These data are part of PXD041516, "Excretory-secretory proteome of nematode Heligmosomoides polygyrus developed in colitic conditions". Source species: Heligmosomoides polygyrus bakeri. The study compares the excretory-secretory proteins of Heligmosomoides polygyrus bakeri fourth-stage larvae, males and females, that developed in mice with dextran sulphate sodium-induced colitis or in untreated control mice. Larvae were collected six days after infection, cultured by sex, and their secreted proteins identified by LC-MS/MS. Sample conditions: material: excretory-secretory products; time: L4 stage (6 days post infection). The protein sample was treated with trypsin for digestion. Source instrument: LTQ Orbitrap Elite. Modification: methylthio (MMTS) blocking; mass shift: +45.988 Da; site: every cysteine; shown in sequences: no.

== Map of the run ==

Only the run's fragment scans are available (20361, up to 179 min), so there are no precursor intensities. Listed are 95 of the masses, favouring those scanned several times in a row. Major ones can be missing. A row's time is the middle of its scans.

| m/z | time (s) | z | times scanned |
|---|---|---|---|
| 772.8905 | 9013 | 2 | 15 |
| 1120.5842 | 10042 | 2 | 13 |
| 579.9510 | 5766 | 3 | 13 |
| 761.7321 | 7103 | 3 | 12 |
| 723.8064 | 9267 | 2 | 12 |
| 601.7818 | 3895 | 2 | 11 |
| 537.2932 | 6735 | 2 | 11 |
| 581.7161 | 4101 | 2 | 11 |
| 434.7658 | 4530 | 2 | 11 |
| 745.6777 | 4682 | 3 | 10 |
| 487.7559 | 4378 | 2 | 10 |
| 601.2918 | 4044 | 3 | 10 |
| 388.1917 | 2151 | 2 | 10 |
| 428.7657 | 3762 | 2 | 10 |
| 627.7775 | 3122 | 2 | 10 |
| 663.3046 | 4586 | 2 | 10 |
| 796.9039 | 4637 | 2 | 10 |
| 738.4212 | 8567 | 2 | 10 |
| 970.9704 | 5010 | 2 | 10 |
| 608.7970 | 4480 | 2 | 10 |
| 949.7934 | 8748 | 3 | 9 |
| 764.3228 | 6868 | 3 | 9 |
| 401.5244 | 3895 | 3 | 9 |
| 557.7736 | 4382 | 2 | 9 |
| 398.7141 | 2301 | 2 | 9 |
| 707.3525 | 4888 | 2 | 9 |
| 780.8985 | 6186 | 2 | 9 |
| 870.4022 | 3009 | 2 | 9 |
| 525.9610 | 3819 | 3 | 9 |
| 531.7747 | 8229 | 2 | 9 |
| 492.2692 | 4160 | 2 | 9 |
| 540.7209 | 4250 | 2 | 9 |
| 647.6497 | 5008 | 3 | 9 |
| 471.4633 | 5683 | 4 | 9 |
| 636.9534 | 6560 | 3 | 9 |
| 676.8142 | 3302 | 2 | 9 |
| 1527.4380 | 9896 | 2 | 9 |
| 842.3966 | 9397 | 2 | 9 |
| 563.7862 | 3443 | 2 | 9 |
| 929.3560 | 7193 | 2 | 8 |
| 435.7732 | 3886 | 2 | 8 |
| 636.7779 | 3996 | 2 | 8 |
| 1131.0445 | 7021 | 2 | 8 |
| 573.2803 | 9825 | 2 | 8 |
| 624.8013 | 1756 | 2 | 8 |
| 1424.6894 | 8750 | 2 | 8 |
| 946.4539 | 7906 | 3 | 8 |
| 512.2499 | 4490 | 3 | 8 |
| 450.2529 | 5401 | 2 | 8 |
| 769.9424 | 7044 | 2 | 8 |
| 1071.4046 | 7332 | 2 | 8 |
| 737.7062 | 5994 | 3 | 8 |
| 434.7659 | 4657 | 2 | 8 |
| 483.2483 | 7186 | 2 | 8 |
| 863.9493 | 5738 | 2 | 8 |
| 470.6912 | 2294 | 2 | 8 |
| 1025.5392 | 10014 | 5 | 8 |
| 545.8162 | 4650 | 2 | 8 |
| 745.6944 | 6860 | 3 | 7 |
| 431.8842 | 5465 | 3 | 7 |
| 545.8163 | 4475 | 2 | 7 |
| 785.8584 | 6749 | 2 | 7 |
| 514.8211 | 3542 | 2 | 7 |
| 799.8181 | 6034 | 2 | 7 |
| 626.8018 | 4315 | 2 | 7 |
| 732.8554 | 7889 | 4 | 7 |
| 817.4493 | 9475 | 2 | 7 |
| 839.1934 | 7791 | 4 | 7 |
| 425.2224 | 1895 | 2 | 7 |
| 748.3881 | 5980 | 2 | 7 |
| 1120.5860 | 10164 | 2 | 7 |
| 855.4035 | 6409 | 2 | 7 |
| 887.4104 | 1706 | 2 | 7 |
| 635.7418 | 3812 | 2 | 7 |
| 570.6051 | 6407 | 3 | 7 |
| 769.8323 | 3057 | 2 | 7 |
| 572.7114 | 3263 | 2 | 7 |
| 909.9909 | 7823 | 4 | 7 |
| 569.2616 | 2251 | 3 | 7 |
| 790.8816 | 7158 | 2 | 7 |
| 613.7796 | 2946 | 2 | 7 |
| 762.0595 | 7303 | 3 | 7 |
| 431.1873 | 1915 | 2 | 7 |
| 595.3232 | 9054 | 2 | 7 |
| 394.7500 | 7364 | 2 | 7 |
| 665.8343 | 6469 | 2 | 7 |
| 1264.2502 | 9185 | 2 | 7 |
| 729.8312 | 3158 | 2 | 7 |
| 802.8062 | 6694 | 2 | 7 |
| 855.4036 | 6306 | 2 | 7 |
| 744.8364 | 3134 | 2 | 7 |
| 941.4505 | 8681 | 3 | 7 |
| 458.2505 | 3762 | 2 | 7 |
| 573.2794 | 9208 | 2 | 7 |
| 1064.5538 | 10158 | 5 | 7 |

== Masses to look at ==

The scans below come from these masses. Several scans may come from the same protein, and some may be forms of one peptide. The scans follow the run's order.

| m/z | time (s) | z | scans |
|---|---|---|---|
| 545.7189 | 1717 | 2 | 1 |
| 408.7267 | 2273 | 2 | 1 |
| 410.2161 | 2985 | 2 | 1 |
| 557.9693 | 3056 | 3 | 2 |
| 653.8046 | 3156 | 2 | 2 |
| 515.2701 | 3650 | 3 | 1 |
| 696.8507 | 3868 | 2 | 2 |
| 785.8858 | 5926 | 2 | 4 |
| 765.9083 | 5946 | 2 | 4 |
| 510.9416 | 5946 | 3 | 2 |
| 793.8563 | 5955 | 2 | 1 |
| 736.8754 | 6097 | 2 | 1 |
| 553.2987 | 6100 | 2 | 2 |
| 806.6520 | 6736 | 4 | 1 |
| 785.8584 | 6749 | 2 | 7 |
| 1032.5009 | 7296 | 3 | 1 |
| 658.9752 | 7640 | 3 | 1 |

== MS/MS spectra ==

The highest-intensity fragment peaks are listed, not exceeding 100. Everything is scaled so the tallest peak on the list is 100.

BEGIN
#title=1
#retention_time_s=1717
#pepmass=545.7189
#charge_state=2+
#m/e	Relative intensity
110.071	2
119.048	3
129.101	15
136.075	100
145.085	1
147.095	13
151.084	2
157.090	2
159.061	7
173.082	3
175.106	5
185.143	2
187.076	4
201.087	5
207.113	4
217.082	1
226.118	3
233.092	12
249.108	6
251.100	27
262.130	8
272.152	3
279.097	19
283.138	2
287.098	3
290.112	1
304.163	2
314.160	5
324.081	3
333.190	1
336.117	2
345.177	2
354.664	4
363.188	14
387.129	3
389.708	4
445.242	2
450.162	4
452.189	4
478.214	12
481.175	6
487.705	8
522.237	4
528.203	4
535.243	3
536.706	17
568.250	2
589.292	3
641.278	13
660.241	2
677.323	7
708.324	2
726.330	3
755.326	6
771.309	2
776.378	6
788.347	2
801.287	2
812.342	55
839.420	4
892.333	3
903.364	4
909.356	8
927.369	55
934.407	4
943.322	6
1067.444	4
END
ID: YDGNYDTDK (prob. 99%)
Fragment matches:
363.19 y3+
478.21 y4+
641.28 y5+
755.33 y6+
812.34 y7+
927.37 y8+
279.10 b2+
336.12 b3+
450.16 b4+
129.10 y1-H2O+
345.18 y3-H2O+
909.36 y8-H2O+
251.10 a2+
217.08 int(DT)
287.10 int(DGN)
136.08 imm(Y)

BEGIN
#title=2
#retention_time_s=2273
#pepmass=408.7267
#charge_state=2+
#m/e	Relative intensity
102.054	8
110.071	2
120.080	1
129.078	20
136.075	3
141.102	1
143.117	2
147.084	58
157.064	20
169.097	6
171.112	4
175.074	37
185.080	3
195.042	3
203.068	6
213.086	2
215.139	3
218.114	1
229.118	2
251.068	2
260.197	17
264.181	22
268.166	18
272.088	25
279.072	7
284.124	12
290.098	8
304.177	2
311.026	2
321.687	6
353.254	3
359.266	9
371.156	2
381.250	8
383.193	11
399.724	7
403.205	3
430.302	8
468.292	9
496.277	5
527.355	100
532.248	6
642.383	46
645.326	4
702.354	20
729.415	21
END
ID: SSDPAVLK (prob. 99%)
Fragment matches:
260.20 y2+
359.27 y3+
430.30 y4+
527.36 y5+
264.18 y5++
642.38 y6+
729.42 y7+
175.07 b2+
290.10 b3+
272.09 b3-H2O+
399.72 precursor-H2O++
141.10 int(PA-CO)
143.12 int(AV-CO)
169.10 int(PA)
171.11 int(AV)
203.07 int(SD)
213.09 int(DP)
268.17 int(PAV)
284.12 int(DPA)
371.16 int(SDPA)
381.25 int(PAVL)
383.19 int(DPAV)

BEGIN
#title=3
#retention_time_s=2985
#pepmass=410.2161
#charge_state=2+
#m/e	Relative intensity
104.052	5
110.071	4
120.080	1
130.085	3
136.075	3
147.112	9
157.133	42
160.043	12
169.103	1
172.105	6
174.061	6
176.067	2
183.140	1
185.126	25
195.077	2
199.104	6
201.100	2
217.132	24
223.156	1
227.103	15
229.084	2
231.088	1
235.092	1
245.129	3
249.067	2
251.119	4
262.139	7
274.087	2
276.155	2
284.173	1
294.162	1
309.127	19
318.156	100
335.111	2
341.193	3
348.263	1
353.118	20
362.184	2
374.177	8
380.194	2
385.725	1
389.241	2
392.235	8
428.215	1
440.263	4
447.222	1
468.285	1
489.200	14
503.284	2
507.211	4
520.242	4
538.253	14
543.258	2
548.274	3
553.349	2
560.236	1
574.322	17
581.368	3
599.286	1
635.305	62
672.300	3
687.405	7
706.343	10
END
ID: LAPEFDK (prob. 95%)
Fragment matches:
147.11 y1+
262.14 y2+
538.25 y4+
635.31 y5+
318.16 y5++
706.34 y6+
185.13 b2+
130.09 y1-NH3+
520.24 y4-H2O+
157.13 a2+
227.10 int(PE)
489.20 int(PEFD)
120.08 imm(F)

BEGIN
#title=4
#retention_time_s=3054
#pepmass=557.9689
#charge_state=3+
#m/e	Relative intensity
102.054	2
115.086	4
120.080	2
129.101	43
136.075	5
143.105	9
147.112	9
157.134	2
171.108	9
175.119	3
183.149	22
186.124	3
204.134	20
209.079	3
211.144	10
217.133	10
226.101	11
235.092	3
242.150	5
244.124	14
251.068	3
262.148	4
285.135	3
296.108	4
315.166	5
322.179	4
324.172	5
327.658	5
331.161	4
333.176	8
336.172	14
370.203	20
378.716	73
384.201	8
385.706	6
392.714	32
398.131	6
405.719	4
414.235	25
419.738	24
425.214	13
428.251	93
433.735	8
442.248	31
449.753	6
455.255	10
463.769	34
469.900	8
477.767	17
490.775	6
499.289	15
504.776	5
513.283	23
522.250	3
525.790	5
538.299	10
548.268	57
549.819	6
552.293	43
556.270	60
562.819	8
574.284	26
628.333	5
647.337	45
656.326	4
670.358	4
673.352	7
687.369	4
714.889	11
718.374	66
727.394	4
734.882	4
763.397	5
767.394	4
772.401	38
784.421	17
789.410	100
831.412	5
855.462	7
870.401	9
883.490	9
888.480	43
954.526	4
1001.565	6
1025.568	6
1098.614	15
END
ID: KDSDKPIVAAVTNEGK (prob. 99%)
Fragment matches:
147.11 y1+
204.13 y2+
333.18 y3+
548.27 y5+
647.34 y6+
324.17 y6++
718.37 y7+
789.41 y8+
888.48 y9+
1001.57 y10+
1098.61 y11+
714.89 y14++
772.40 y15++
331.16 b3+
574.28 b5+
336.17 b6++
784.42 b7+
392.71 b7++
883.49 b8+
442.25 b8++
954.53 b9+
477.77 b9++
1025.57 b10+
513.28 b10++
562.82 b11++
734.88 b14++
763.40 b15++
129.10 y1-H2O+
186.12 y2-H2O+
315.17 y3-H2O+
556.27 b5-H2O+
327.66 b6-NH3++
767.39 b7-NH3+
384.20 b7-NH3++
433.74 b8-NH3++
504.78 b10-NH3++
552.29 precursor-NH3+++
183.15 int(PI-CO)
211.14 int(PI)
242.15 int(VAA)
102.05 imm(E)

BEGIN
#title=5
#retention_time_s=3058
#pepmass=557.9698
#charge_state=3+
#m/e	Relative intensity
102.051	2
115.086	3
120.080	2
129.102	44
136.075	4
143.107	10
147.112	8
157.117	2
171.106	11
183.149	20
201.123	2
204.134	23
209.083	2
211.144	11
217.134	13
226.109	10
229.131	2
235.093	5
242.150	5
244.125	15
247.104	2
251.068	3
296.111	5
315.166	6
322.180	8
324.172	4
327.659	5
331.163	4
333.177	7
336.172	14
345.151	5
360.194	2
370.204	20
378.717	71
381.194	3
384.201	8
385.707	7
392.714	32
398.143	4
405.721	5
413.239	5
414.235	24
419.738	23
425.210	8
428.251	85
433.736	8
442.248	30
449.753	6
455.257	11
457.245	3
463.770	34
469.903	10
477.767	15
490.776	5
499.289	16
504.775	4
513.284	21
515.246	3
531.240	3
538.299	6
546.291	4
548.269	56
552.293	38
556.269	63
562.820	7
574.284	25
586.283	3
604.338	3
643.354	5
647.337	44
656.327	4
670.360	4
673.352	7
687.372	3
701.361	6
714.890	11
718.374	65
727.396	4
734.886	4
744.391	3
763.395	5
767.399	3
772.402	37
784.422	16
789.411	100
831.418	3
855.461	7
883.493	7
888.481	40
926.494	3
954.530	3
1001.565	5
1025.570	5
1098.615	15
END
The same precursor as scan 4 and at about the same time. The peaks in common include scan 4's y6++, y7+, y8+, y9+, y10+, y11+, y14++ and y15++.
ID: KDSDKPIVAAVTNEGK (prob. 99%)
Fragment matches:
147.11 y1+
204.13 y2+
333.18 y3+
548.27 y5+
647.34 y6+
324.17 y6++
718.37 y7+
789.41 y8+
888.48 y9+
1001.57 y10+
1098.62 y11+
714.89 y14++
772.40 y15++
331.16 b3+
574.28 b5+
336.17 b6++
784.42 b7+
392.71 b7++
883.49 b8+
442.25 b8++
954.53 b9+
477.77 b9++
1025.57 b10+
513.28 b10++
562.82 b11++
670.36 b13++
734.89 b14++
763.40 b15++
129.10 y1-H2O+
315.17 y3-H2O+
531.24 y5-NH3+
556.27 b5-H2O+
327.66 b6-NH3++
767.40 b7-NH3+
384.20 b7-NH3++
433.74 b8-NH3++
504.78 b10-NH3++
604.34 b12-H2O++
546.29 a5+
552.29 precursor-NH3+++
183.15 int(PI-CO)
201.12 int(VT)
211.14 int(PI)
242.15 int(VAA)

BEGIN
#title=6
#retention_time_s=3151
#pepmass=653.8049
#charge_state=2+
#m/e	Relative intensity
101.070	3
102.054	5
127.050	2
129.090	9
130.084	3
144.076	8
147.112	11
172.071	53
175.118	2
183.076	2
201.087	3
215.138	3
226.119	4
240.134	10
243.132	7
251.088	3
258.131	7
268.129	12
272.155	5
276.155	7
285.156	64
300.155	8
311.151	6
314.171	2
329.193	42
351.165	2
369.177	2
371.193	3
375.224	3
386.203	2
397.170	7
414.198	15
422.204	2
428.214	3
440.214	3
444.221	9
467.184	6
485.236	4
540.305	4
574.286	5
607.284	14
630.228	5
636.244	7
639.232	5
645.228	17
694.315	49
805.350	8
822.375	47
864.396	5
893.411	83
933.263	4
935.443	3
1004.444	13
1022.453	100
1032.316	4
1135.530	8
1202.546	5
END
ID: NGLEAQSYDGPR (prob. 99%)
Fragment matches:
175.12 y1+
329.19 y3+
444.22 y4+
607.28 y5+
694.32 y6+
822.38 y7+
893.41 y8+
1022.45 y9+
1135.53 y10+
172.07 b2+
285.16 b3+
414.20 b4+
485.24 b5+
805.35 y7-NH3+
1004.44 y9-H2O+
268.13 b3-NH3+
397.17 b4-NH3+
144.08 a2+
386.20 a4+
183.08 int(EA-H2O)
201.09 int(EA)
215.14 int(LE-CO)
243.13 int(LE)
300.16 int(GLE)
314.17 int(LEA)
371.19 int(GLEA)
101.07 imm(Q)
102.05 imm(E)

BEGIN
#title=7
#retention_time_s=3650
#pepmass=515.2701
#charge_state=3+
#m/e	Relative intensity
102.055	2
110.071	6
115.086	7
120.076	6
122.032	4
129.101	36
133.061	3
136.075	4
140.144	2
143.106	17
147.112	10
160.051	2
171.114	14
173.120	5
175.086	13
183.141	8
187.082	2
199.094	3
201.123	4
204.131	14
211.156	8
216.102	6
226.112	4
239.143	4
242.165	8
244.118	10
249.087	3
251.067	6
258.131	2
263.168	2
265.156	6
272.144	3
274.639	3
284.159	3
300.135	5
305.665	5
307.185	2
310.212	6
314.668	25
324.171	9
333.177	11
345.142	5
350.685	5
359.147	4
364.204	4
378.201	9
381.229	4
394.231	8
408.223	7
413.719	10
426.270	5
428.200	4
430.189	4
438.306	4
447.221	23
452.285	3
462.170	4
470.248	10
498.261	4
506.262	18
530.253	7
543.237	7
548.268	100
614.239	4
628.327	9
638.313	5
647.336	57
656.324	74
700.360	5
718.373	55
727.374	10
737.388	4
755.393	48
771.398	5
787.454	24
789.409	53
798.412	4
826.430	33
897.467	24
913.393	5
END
Relative to scan 4, this peptide measures about 128.10 Da lighter. Recurring here: scan 4's y1+, y2+, y3+, y5+, y6+, y6++, y7+ and y8+. Moved by the same mass, divided by the ion's charge: scan 4's b7+ to 656.32 (b6+ here), b8+ to 755.39 (b7+ here), b8++ to 378.20 (b7++ here), b9+ to 826.43 (b8+ here), b9++ to 413.72 (b8++ here).
ID: DSDKPIVAAVTNEGK (prob. 99%)
Fragment matches:
147.11 y1+
204.13 y2+
333.18 y3+
447.22 y4+
548.27 y5+
274.64 y5++
647.34 y6+
324.17 y6++
718.37 y7+
789.41 y8+
543.24 b5+
656.32 b6+
755.39 b7+
378.20 b7++
826.43 b8+
413.72 b8++
897.47 b9+
129.10 y1-H2O+
430.19 y4-NH3+
530.25 y5-H2O+
700.36 y7-H2O+
350.69 y7-H2O++
771.40 y8-H2O+
638.31 b6-H2O+
737.39 b7-H2O+
628.33 a6+
171.11 int(VA)
201.12 int(VT)
310.21 int(PIV)
345.14 int(TNE)
438.31 int(KPIV)
452.29 int(PIVAA)
102.06 imm(E)

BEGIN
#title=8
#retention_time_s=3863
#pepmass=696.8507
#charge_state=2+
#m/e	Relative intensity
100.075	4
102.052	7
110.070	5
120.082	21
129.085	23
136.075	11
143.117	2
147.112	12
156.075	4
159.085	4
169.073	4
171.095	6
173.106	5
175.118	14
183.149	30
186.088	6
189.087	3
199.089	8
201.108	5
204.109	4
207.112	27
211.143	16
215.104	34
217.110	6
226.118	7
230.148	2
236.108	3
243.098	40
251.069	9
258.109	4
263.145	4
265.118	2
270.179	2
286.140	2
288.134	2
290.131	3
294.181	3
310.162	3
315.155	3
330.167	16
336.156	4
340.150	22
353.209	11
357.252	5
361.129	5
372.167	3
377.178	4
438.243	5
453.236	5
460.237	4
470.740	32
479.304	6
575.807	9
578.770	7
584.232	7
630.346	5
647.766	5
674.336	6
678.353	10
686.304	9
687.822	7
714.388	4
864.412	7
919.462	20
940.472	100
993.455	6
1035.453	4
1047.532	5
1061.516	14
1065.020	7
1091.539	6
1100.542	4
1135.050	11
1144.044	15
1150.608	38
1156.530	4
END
ID: [Delta:H(2)C(2)]-SEPIPENNEPLK (prob. 85%)
Fragment matches:
147.11 y1+
357.25 y3+
714.39 y6+
940.47 y8+
470.74 y8++
1150.61 y10+
575.81 y10++
243.10 b2+
340.15 b3+
453.24 b4+
215.10 a2+
584.23 int(PENNE)

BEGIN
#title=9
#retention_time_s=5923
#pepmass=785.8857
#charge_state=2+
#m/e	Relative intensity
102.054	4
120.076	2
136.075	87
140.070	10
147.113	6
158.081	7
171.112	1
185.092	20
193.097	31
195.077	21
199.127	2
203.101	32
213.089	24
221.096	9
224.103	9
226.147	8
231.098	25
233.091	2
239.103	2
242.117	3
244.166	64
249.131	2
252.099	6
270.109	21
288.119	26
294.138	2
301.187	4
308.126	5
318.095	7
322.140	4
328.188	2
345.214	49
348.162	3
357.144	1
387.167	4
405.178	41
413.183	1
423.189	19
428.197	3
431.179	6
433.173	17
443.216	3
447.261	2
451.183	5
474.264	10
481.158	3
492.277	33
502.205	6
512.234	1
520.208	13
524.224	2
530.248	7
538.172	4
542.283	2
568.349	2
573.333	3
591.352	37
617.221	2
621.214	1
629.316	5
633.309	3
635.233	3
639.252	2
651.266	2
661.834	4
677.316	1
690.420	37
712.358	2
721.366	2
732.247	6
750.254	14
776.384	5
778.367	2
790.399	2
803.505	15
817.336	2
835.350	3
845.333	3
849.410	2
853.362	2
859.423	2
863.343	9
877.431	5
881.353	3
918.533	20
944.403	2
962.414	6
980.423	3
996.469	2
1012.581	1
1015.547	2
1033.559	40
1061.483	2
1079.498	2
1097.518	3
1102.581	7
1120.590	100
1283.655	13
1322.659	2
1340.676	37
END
ID: ETGYSDDIVVFTPK (prob. 99%)
Fragment matches:
147.11 y1+
244.17 y2+
345.21 y3+
591.35 y5+
690.42 y6+
803.51 y7+
918.53 y8+
1033.56 y9+
1120.59 y10+
1283.66 y11+
1340.68 y12+
721.37 y13++
231.10 b2+
288.12 b3+
451.18 b4+
881.35 b8+
980.42 b9+
1079.50 b10+
328.19 y3-NH3+
1015.55 y9-H2O+
1102.58 y10-H2O+
1322.66 y12-H2O+
661.83 y12-H2O++
712.36 y13-H2O++
213.09 b2-H2O+
270.11 b3-H2O+
433.17 b4-H2O+
520.21 b5-H2O+
635.23 b6-H2O+
750.25 b7-H2O+
863.34 b8-H2O+
962.41 b9-H2O+
1061.48 b10-H2O+
102.05 a1+
203.10 a2+
423.19 a4+
853.36 a8+
308.13 int(GYS)
318.10 int(SDD)
322.14 int(TGY)
431.18 int(SDDI)
443.22 int(DDIV)
447.26 int(VVFT)
481.16 int(YSDD)
136.08 imm(Y)

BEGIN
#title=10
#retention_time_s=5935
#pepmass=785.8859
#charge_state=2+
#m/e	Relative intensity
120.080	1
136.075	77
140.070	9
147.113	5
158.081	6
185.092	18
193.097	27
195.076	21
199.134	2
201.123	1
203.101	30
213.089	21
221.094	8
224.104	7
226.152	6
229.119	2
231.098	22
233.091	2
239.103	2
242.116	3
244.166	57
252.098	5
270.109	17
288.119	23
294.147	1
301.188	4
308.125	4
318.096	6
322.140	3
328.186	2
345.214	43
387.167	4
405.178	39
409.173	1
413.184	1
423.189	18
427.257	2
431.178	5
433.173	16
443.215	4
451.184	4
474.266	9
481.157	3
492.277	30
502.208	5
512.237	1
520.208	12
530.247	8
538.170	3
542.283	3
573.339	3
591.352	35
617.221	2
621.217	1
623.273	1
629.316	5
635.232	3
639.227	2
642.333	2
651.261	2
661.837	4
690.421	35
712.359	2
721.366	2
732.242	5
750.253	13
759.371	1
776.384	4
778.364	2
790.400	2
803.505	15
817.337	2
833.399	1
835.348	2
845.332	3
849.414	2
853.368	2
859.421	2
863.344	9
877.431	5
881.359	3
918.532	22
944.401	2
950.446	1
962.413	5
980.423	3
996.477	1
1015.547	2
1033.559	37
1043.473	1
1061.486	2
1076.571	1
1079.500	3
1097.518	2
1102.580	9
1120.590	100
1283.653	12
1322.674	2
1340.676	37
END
The same precursor as scan 9 and at about the same time. Shared peaks include that scan's y6+, y7+, y8+, y9+, y10+, y11+, y12+ and y13++.
ID: ETGYSDDIVVFTPK (prob. 99%)
Fragment matches:
147.11 y1+
244.17 y2+
345.21 y3+
492.28 y4+
591.35 y5+
690.42 y6+
803.51 y7+
918.53 y8+
1033.56 y9+
1120.59 y10+
1283.65 y11+
642.33 y11++
1340.68 y12+
721.37 y13++
231.10 b2+
288.12 b3+
451.18 b4+
881.36 b8+
980.42 b9+
1079.50 b10+
328.19 y3-NH3+
573.34 y5-H2O+
1015.55 y9-H2O+
1102.58 y10-H2O+
1322.67 y12-H2O+
661.84 y12-H2O++
712.36 y13-H2O++
213.09 b2-H2O+
270.11 b3-H2O+
433.17 b4-H2O+
520.21 b5-H2O+
635.23 b6-H2O+
750.25 b7-H2O+
863.34 b8-H2O+
962.41 b9-H2O+
1061.49 b10-H2O+
203.10 a2+
423.19 a4+
193.10 int(GY-CO)
201.12 int(DI-CO)
221.09 int(GY)
229.12 int(DI)
308.13 int(GYS)
318.10 int(SDD)
322.14 int(TGY)
409.17 int(TGYS)
427.26 int(DIVV)
431.18 int(SDDI)
443.22 int(DDIV)
481.16 int(YSDD)
120.08 imm(F)
136.08 imm(Y)

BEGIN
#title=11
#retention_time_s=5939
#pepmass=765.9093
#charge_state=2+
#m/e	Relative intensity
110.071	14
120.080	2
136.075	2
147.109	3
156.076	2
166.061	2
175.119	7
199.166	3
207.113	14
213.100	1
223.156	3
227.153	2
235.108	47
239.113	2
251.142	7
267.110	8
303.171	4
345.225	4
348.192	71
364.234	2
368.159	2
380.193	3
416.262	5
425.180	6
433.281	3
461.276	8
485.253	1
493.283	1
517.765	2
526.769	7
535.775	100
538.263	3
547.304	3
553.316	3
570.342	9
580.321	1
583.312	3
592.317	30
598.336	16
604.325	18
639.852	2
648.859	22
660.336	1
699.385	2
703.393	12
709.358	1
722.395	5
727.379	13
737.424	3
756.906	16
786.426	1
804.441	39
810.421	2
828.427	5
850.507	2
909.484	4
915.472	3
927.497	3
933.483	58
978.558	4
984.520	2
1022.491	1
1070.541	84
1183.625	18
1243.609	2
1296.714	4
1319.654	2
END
ID: SFLIHETVGMAGIR (prob. 99%)
Fragment matches:
175.12 y1+
345.23 y3+
416.26 y4+
547.30 y5+
604.33 y6+
703.39 y7+
804.44 y8+
933.48 y9+
1070.54 y10+
535.78 y10++
1183.63 y11+
592.32 y11++
1296.71 y12+
648.86 y12++
722.40 y13++
235.11 b2+
348.19 b3+
461.28 b4+
598.34 b5+
727.38 b6+
828.43 b7+
927.50 b8+
984.52 b9+
1243.61 b12+
786.43 y8-H2O+
915.47 y9-H2O+
526.77 y10-H2O++
583.31 y11-H2O++
639.85 y12-H2O++
580.32 b5-H2O+
810.42 b7-H2O+
909.48 b8-H2O+
207.11 a2+
433.28 a4+
570.34 a5+
699.39 a6+
756.91 precursor-H2O++
239.11 int(HE-CO)
267.11 int(HE)
364.23 int(LIH)
368.16 int(HET)
380.19 int(IHE)
110.07 imm(H)
120.08 imm(F)

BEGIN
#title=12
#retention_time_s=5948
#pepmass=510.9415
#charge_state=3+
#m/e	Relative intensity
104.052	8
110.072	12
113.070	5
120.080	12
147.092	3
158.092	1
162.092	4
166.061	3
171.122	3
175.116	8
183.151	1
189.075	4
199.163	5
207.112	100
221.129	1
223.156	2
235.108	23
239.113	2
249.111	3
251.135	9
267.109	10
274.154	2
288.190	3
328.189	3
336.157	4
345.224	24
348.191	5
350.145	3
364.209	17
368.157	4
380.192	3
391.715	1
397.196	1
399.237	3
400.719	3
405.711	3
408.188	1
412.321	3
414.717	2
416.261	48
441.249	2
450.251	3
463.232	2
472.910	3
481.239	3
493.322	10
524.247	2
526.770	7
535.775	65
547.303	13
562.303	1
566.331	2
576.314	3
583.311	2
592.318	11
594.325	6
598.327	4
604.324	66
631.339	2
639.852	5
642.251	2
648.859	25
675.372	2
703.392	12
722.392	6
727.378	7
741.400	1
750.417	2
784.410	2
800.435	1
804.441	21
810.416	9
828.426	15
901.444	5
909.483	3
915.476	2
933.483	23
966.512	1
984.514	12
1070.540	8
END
The same neutral mass as scan 11, in a different charge state and at about the same time. Shared peaks include scan 11's y7+, y8+, y9+, y10+, y10++, y11++, y12++ and y13++.
ID: SFLIHETVGMAGIR (prob. 99%)
Fragment matches:
345.22 y3+
416.26 y4+
547.30 y5+
274.15 y5++
604.32 y6+
703.39 y7+
804.44 y8+
933.48 y9+
1070.54 y10+
535.78 y10++
592.32 y11++
648.86 y12++
722.39 y13++
235.11 b2+
348.19 b3+
727.38 b6+
828.43 b7+
414.72 b7++
984.51 b9+
158.09 y1-NH3+
399.24 y4-NH3+
915.48 y9-H2O+
526.77 y10-H2O++
583.31 y11-H2O++
639.85 y12-H2O++
810.42 b7-H2O+
405.71 b7-H2O++
909.48 b8-H2O+
966.51 b9-H2O+
207.11 a2+
800.44 a7+
239.11 int(HE-CO)
267.11 int(HE)
350.15 int(HET-H2O)
368.16 int(HET)
380.19 int(IHE)
481.24 int(IHET)
104.05 imm(M)
110.07 imm(H)
120.08 imm(F)

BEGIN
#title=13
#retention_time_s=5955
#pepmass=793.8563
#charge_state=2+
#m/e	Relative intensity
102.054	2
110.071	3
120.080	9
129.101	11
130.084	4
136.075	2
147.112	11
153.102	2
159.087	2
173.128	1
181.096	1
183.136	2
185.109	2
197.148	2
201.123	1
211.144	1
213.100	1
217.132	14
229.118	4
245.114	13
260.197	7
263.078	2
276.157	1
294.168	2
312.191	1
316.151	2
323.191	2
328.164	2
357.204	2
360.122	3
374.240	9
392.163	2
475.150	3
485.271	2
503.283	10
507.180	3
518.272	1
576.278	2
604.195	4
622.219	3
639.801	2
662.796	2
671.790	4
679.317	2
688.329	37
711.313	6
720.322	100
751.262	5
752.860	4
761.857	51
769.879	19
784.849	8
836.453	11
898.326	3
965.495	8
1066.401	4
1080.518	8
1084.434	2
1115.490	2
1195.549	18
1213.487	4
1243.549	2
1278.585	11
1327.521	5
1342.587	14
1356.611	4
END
ID: FPM[Oxidation]DDEFSVENLK (prob. 99%)
Fragment matches:
147.11 y1+
260.20 y2+
374.24 y3+
503.28 y4+
836.45 y7+
965.50 y8+
1080.52 y9+
1195.55 y10+
1342.59 y11+
671.79 y11++
720.32 y12++
392.16 b3+
622.22 b5+
751.26 b6+
898.33 b7+
1084.43 b9+
1213.49 b10+
1327.52 b11+
129.10 y1-H2O+
130.08 y1-NH3+
485.27 y4-H2O+
1278.59 y11-CH4SO+
639.80 y11-CH4SO++
662.80 y11-H2O++
711.31 y12-H2O++
328.16 b3-CH4SO+
217.13 a2+
761.86 precursor-CH4SO++
784.85 precursor-H2O++
201.12 int(VE-CO)
229.12 int(VE)
316.15 int(SVE)
360.12 int(PM[Oxidation]D)
475.15 int(PM[Oxidation]DD)
604.20 int(PM[Oxidation]DDE)
102.05 imm(E)
120.08 imm(F)

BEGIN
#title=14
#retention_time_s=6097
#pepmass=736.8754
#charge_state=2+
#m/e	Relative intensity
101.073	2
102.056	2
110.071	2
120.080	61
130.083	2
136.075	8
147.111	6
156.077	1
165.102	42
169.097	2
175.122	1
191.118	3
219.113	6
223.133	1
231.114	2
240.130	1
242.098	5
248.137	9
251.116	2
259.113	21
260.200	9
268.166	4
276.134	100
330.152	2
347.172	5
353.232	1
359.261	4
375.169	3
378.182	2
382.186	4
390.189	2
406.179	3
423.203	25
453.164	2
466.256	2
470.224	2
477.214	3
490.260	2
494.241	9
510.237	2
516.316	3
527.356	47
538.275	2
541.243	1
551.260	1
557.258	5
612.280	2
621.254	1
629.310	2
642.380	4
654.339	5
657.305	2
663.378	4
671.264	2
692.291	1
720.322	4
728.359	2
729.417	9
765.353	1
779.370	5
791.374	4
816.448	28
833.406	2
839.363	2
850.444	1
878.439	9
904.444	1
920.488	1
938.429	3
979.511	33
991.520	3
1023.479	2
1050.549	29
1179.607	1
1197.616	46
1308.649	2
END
Against scan 2, this peptide measures about 656.30 Da heavier. Shared peaks include that scan's y2+, y5+, y6+ and y7+.
ID: FQFAYSSDPAVLK (prob. 99%)
Fragment matches:
147.11 y1+
260.20 y2+
527.36 y5+
642.38 y6+
729.42 y7+
816.45 y8+
979.51 y9+
490.26 y9++
1050.55 y10+
1197.62 y11+
276.13 b2+
423.20 b3+
494.24 b4+
657.31 b5+
1179.61 y11-H2O+
654.34 y12-H2O++
406.18 b3-NH3+
477.21 b4-NH3+
248.14 a2+
629.31 a5+
728.36 precursor-NH3++
169.10 int(PA)
191.12 int(FA-CO)
219.11 int(FA)
268.17 int(PAV)
347.17 int(QFA)
453.16 int(YSSD)
510.24 int(QFAY)
120.08 imm(F)
136.08 imm(Y)

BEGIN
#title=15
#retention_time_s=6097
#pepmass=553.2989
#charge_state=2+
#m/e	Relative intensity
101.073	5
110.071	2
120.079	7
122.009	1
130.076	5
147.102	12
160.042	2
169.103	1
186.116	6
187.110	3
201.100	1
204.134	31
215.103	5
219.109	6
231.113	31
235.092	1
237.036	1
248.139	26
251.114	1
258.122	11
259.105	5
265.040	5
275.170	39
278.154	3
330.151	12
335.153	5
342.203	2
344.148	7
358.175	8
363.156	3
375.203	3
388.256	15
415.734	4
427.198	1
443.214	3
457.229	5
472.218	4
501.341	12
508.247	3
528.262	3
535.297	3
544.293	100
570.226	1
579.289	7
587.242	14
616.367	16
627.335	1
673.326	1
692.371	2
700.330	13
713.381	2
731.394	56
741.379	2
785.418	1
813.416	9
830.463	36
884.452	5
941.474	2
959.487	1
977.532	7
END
ID: QFVDDLLAGK (prob. 99%)
Fragment matches:
204.13 y2+
275.17 y3+
388.26 y4+
501.34 y5+
616.37 y6+
731.39 y7+
830.46 y8+
415.73 y8++
977.53 y9+
375.20 b3+
959.49 b9+
187.11 y2-NH3+
713.38 y7-H2O+
258.12 b2-H2O+
259.11 b2-NH3+
358.18 b3-NH3+
472.22 b4-H2O+
587.24 b5-H2O+
700.33 b6-H2O+
813.42 b7-H2O+
884.45 b8-H2O+
941.47 b9-H2O+
248.14 a2+
544.29 precursor-H2O++
215.10 int(VD)
342.20 int(DLL)
344.15 int(DDL)
443.21 int(VDDL)
457.23 int(DDLL)
120.08 imm(F)

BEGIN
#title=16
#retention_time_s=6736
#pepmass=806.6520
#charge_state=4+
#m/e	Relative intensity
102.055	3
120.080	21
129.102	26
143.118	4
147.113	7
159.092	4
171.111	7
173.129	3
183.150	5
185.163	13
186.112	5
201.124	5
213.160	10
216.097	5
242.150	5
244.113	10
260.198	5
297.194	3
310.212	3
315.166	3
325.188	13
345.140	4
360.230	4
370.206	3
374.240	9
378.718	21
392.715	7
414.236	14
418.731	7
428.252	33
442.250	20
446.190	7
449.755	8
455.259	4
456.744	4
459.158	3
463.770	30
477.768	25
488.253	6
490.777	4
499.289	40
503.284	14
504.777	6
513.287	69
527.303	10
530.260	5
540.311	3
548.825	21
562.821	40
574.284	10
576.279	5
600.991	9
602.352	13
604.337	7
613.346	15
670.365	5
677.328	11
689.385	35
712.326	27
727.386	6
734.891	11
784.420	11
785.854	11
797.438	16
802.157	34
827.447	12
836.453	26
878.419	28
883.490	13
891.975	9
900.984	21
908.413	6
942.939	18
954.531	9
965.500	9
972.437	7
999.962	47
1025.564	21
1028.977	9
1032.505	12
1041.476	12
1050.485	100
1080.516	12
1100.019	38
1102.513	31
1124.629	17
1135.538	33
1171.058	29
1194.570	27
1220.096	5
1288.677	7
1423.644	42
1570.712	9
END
Relative to scan 5, this peptide measures about 1551.69 Da heavier. The peaks in common include that scan's b9+, b9++, b10+, b10++, b11++, b13++, b14++ and y1+. Shifted by that mass, divided by the ion's charge: that scan's y6++ to 1100.02 (y19++ here).
ID: KDSDKPIVAAVTNEGKFPMDDEFSVENLK (prob. 99%)
Fragment matches:
147.11 y1+
260.20 y2+
374.24 y3+
503.28 y4+
602.35 y5+
689.39 y6+
836.45 y7+
418.73 y7++
965.50 y8+
1080.52 y9+
1423.64 y12+
712.33 y12++
1570.71 y13+
785.85 y13++
878.42 y15++
942.94 y16++
999.96 y17++
1050.49 y18++
1100.02 y19++
1135.54 y20++
1171.06 y21++
1032.51 y28+++
446.19 b4+
574.28 b5+
784.42 b7+
392.72 b7++
883.49 b8+
442.25 b8++
954.53 b9+
477.77 b9++
1025.56 b10+
513.29 b10++
1124.63 b11+
562.82 b11++
613.35 b12++
670.37 b13++
734.89 b14++
827.45 b16++
900.98 b17++
600.99 b17+++
1194.57 b22++
129.10 y1-H2O+
1041.48 y18-H2O++
504.78 b10-NH3++
604.34 b12-H2O++
891.98 b17-H2O++
802.16 precursor-H2O++++
173.13 int(VT-CO)
201.12 int(VT)
213.16 int(IV)
216.10 int(TN)
242.15 int(VAA)
310.21 int(PIV)
315.17 int(VTN)
345.14 int(TNE)
459.16 int(PMDD)
102.06 imm(E)
120.08 imm(F)

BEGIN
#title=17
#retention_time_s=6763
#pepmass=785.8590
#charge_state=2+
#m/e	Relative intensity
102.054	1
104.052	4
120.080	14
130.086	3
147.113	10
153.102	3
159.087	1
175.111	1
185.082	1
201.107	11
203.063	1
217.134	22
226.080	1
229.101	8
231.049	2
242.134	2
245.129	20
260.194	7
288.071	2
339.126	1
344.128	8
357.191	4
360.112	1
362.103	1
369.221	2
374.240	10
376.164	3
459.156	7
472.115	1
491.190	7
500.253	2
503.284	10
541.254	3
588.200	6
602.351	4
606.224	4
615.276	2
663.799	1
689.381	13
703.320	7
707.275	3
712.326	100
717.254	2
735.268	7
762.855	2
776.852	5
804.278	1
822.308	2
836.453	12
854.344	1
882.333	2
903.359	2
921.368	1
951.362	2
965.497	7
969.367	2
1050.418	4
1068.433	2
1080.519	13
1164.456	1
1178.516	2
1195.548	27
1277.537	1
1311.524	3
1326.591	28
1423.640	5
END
Relative to scan 13, this peptide measures about 15.99 Da lighter. Recurring here: that scan's y1+, y2+, y3+, y4+, y7+, y8+, y9+ and y10+. Moved by the same mass: that scan's b3+ to 376.16, b5+ to 606.22, b6+ to 735.27, b7+ to 882.33, b9+ to 1068.43.
ID: FPMDDEFSVENLK (prob. 99%)
Fragment matches:
147.11 y1+
260.19 y2+
374.24 y3+
503.28 y4+
602.35 y5+
689.38 y6+
836.45 y7+
965.50 y8+
1080.52 y9+
1195.55 y10+
1326.59 y11+
663.80 y11++
1423.64 y12+
712.33 y12++
245.13 b2+
376.16 b3+
491.19 b4+
606.22 b5+
735.27 b6+
882.33 b7+
969.37 b8+
1068.43 b9+
1311.52 b11+
130.09 y1-NH3+
1178.52 y10-NH3+
703.32 y12-H2O++
717.25 b6-H2O+
951.36 b8-H2O+
1050.42 b9-H2O+
217.13 a2+
707.28 a6+
854.34 a7+
776.85 precursor-H2O++
201.11 int(PM-CO)
229.10 int(PM)
344.13 int(PMD)
362.10 int(MDD)
459.16 int(PMDD)
588.20 int(PMDDE)
102.05 imm(E)
104.05 imm(M)
120.08 imm(F)

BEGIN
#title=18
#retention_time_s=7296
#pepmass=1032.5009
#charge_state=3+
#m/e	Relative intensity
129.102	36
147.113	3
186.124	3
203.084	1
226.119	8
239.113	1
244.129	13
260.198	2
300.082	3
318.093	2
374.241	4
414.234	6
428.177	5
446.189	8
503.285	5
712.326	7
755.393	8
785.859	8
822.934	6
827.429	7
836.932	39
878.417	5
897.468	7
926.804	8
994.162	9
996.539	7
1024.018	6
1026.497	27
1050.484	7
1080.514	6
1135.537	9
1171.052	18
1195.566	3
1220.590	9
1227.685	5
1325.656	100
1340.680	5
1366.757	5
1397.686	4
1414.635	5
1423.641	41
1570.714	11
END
Compared with scan 16, this peptide measures about 128.10 Da lighter. Recurring here: that scan's y12+, y12++, y13+, y13++, y15++, y18++, y20++ and y21++. Moved by the same mass: that scan's b4+ to 318.09 (b3+ here), b5+ to 446.19 (b4+ here), b8+ to 755.39 (b7+ here), b10+ to 897.47 (b9+ here), b11+ to 996.54 (b10+ here).
ID: DSDKPIVAAVTNEGKFPMDDEFSVENLK (prob. 99%)
Fragment matches:
147.11 y1+
260.20 y2+
374.24 y3+
503.29 y4+
1080.51 y9+
1423.64 y12+
712.33 y12++
1570.71 y13+
785.86 y13++
878.42 y15++
1050.48 y18++
1135.54 y20++
1171.05 y21++
1220.59 y22++
1325.66 y24++
926.80 y25+++
994.16 y27+++
318.09 b3+
446.19 b4+
755.39 b7+
897.47 b9+
996.54 b10+
1340.68 b13+
1397.69 b14+
836.93 b16++
129.10 y1-H2O+
300.08 b3-H2O+
428.18 b4-H2O+
1026.50 precursor-H2O+++
186.12 int(GK)
244.13 int(DK)

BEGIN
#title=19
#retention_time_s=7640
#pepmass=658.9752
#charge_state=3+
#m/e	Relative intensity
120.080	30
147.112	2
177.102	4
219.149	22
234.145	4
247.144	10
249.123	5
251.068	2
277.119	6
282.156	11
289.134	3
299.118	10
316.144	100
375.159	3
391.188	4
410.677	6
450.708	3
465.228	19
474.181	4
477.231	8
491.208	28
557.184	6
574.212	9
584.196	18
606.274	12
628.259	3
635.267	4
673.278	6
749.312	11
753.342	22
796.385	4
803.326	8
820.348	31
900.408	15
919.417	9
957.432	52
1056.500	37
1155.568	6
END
ID: FVSGDENAVVGFFENESK (prob. 99%)
Fragment matches:
147.11 y1+
234.15 y2+
477.23 y4+
606.27 y5+
753.34 y6+
900.41 y7+
450.71 y7++
957.43 y8+
1056.50 y9+
1155.57 y10+
247.14 b2+
635.27 b6+
749.31 b7+
820.35 b8+
919.42 b9+
803.33 b8-NH3+
219.15 a2+
249.12 int(FE-CO)
277.12 int(FE)
120.08 imm(F)

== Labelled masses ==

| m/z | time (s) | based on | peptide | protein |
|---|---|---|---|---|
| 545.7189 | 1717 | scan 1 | YDGNYDTDK | protein disulfide-isomerase (A0A183G8Y5) |
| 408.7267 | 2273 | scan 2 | SSDPAVLK | protein disulfide-isomerase (A0A183G8Y5) |
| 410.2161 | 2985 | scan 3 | LAPEFDK | protein disulfide-isomerase (A0A183G8Y5) |
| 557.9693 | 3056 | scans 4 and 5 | KDSDKPIVAAVTNEGK | protein disulfide-isomerase (A0A183G8Y5) |
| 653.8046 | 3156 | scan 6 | NGLEAQSYDGPR | protein disulfide-isomerase (A0A183G8Y5) |
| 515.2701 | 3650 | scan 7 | DSDKPIVAAVTNEGK | protein disulfide-isomerase (A0A183G8Y5) |
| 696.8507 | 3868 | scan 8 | [Delta:H(2)C(2)]-SEPIPENNEPLK | protein disulfide-isomerase (A0A183G8Y5) |
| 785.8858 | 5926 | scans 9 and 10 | ETGYSDDIVVFTPK | protein disulfide-isomerase (A0A183G8Y5) |
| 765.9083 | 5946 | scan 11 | SFLIHETVGMAGIR | protein disulfide-isomerase (A0A183G8Y5) |
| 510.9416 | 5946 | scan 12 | SFLIHETVGMAGIR | protein disulfide-isomerase (A0A183G8Y5) |
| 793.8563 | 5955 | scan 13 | FPM[Oxidation]DDEFSVENLK | protein disulfide-isomerase (A0A183G8Y5) |
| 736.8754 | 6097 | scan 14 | FQFAYSSDPAVLK | protein disulfide-isomerase (A0A183G8Y5) |
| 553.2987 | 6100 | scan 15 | QFVDDLLAGK | protein disulfide-isomerase (A0A183G8Y5) |
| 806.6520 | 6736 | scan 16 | KDSDKPIVAAVTNEGKFPMDDEFSVENLK | protein disulfide-isomerase (A0A183G8Y5) |
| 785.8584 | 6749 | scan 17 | FPMDDEFSVENLK | protein disulfide-isomerase (A0A183G8Y5) |
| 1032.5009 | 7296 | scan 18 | DSDKPIVAAVTNEGKFPMDDEFSVENLK | protein disulfide-isomerase (A0A183G8Y5) |
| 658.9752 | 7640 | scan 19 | FVSGDENAVVGFFENESK | protein disulfide-isomerase (A0A183G8Y5) |

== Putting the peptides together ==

- Scans 1, 2, 3, 4, 5, 6, 7, 8, 9, 10, 11, 12, 13, 14, 15, 16, 17, 18 and 19: 15 peptides of protein disulfide-isomerase (HPBE_LOCUS18372, A0A183G8Y5). These scans cover residues 10-16, 58-69, 98-115, 131-157, 170-178, 181-194, 264-302 and 309-320 of its 432 residues.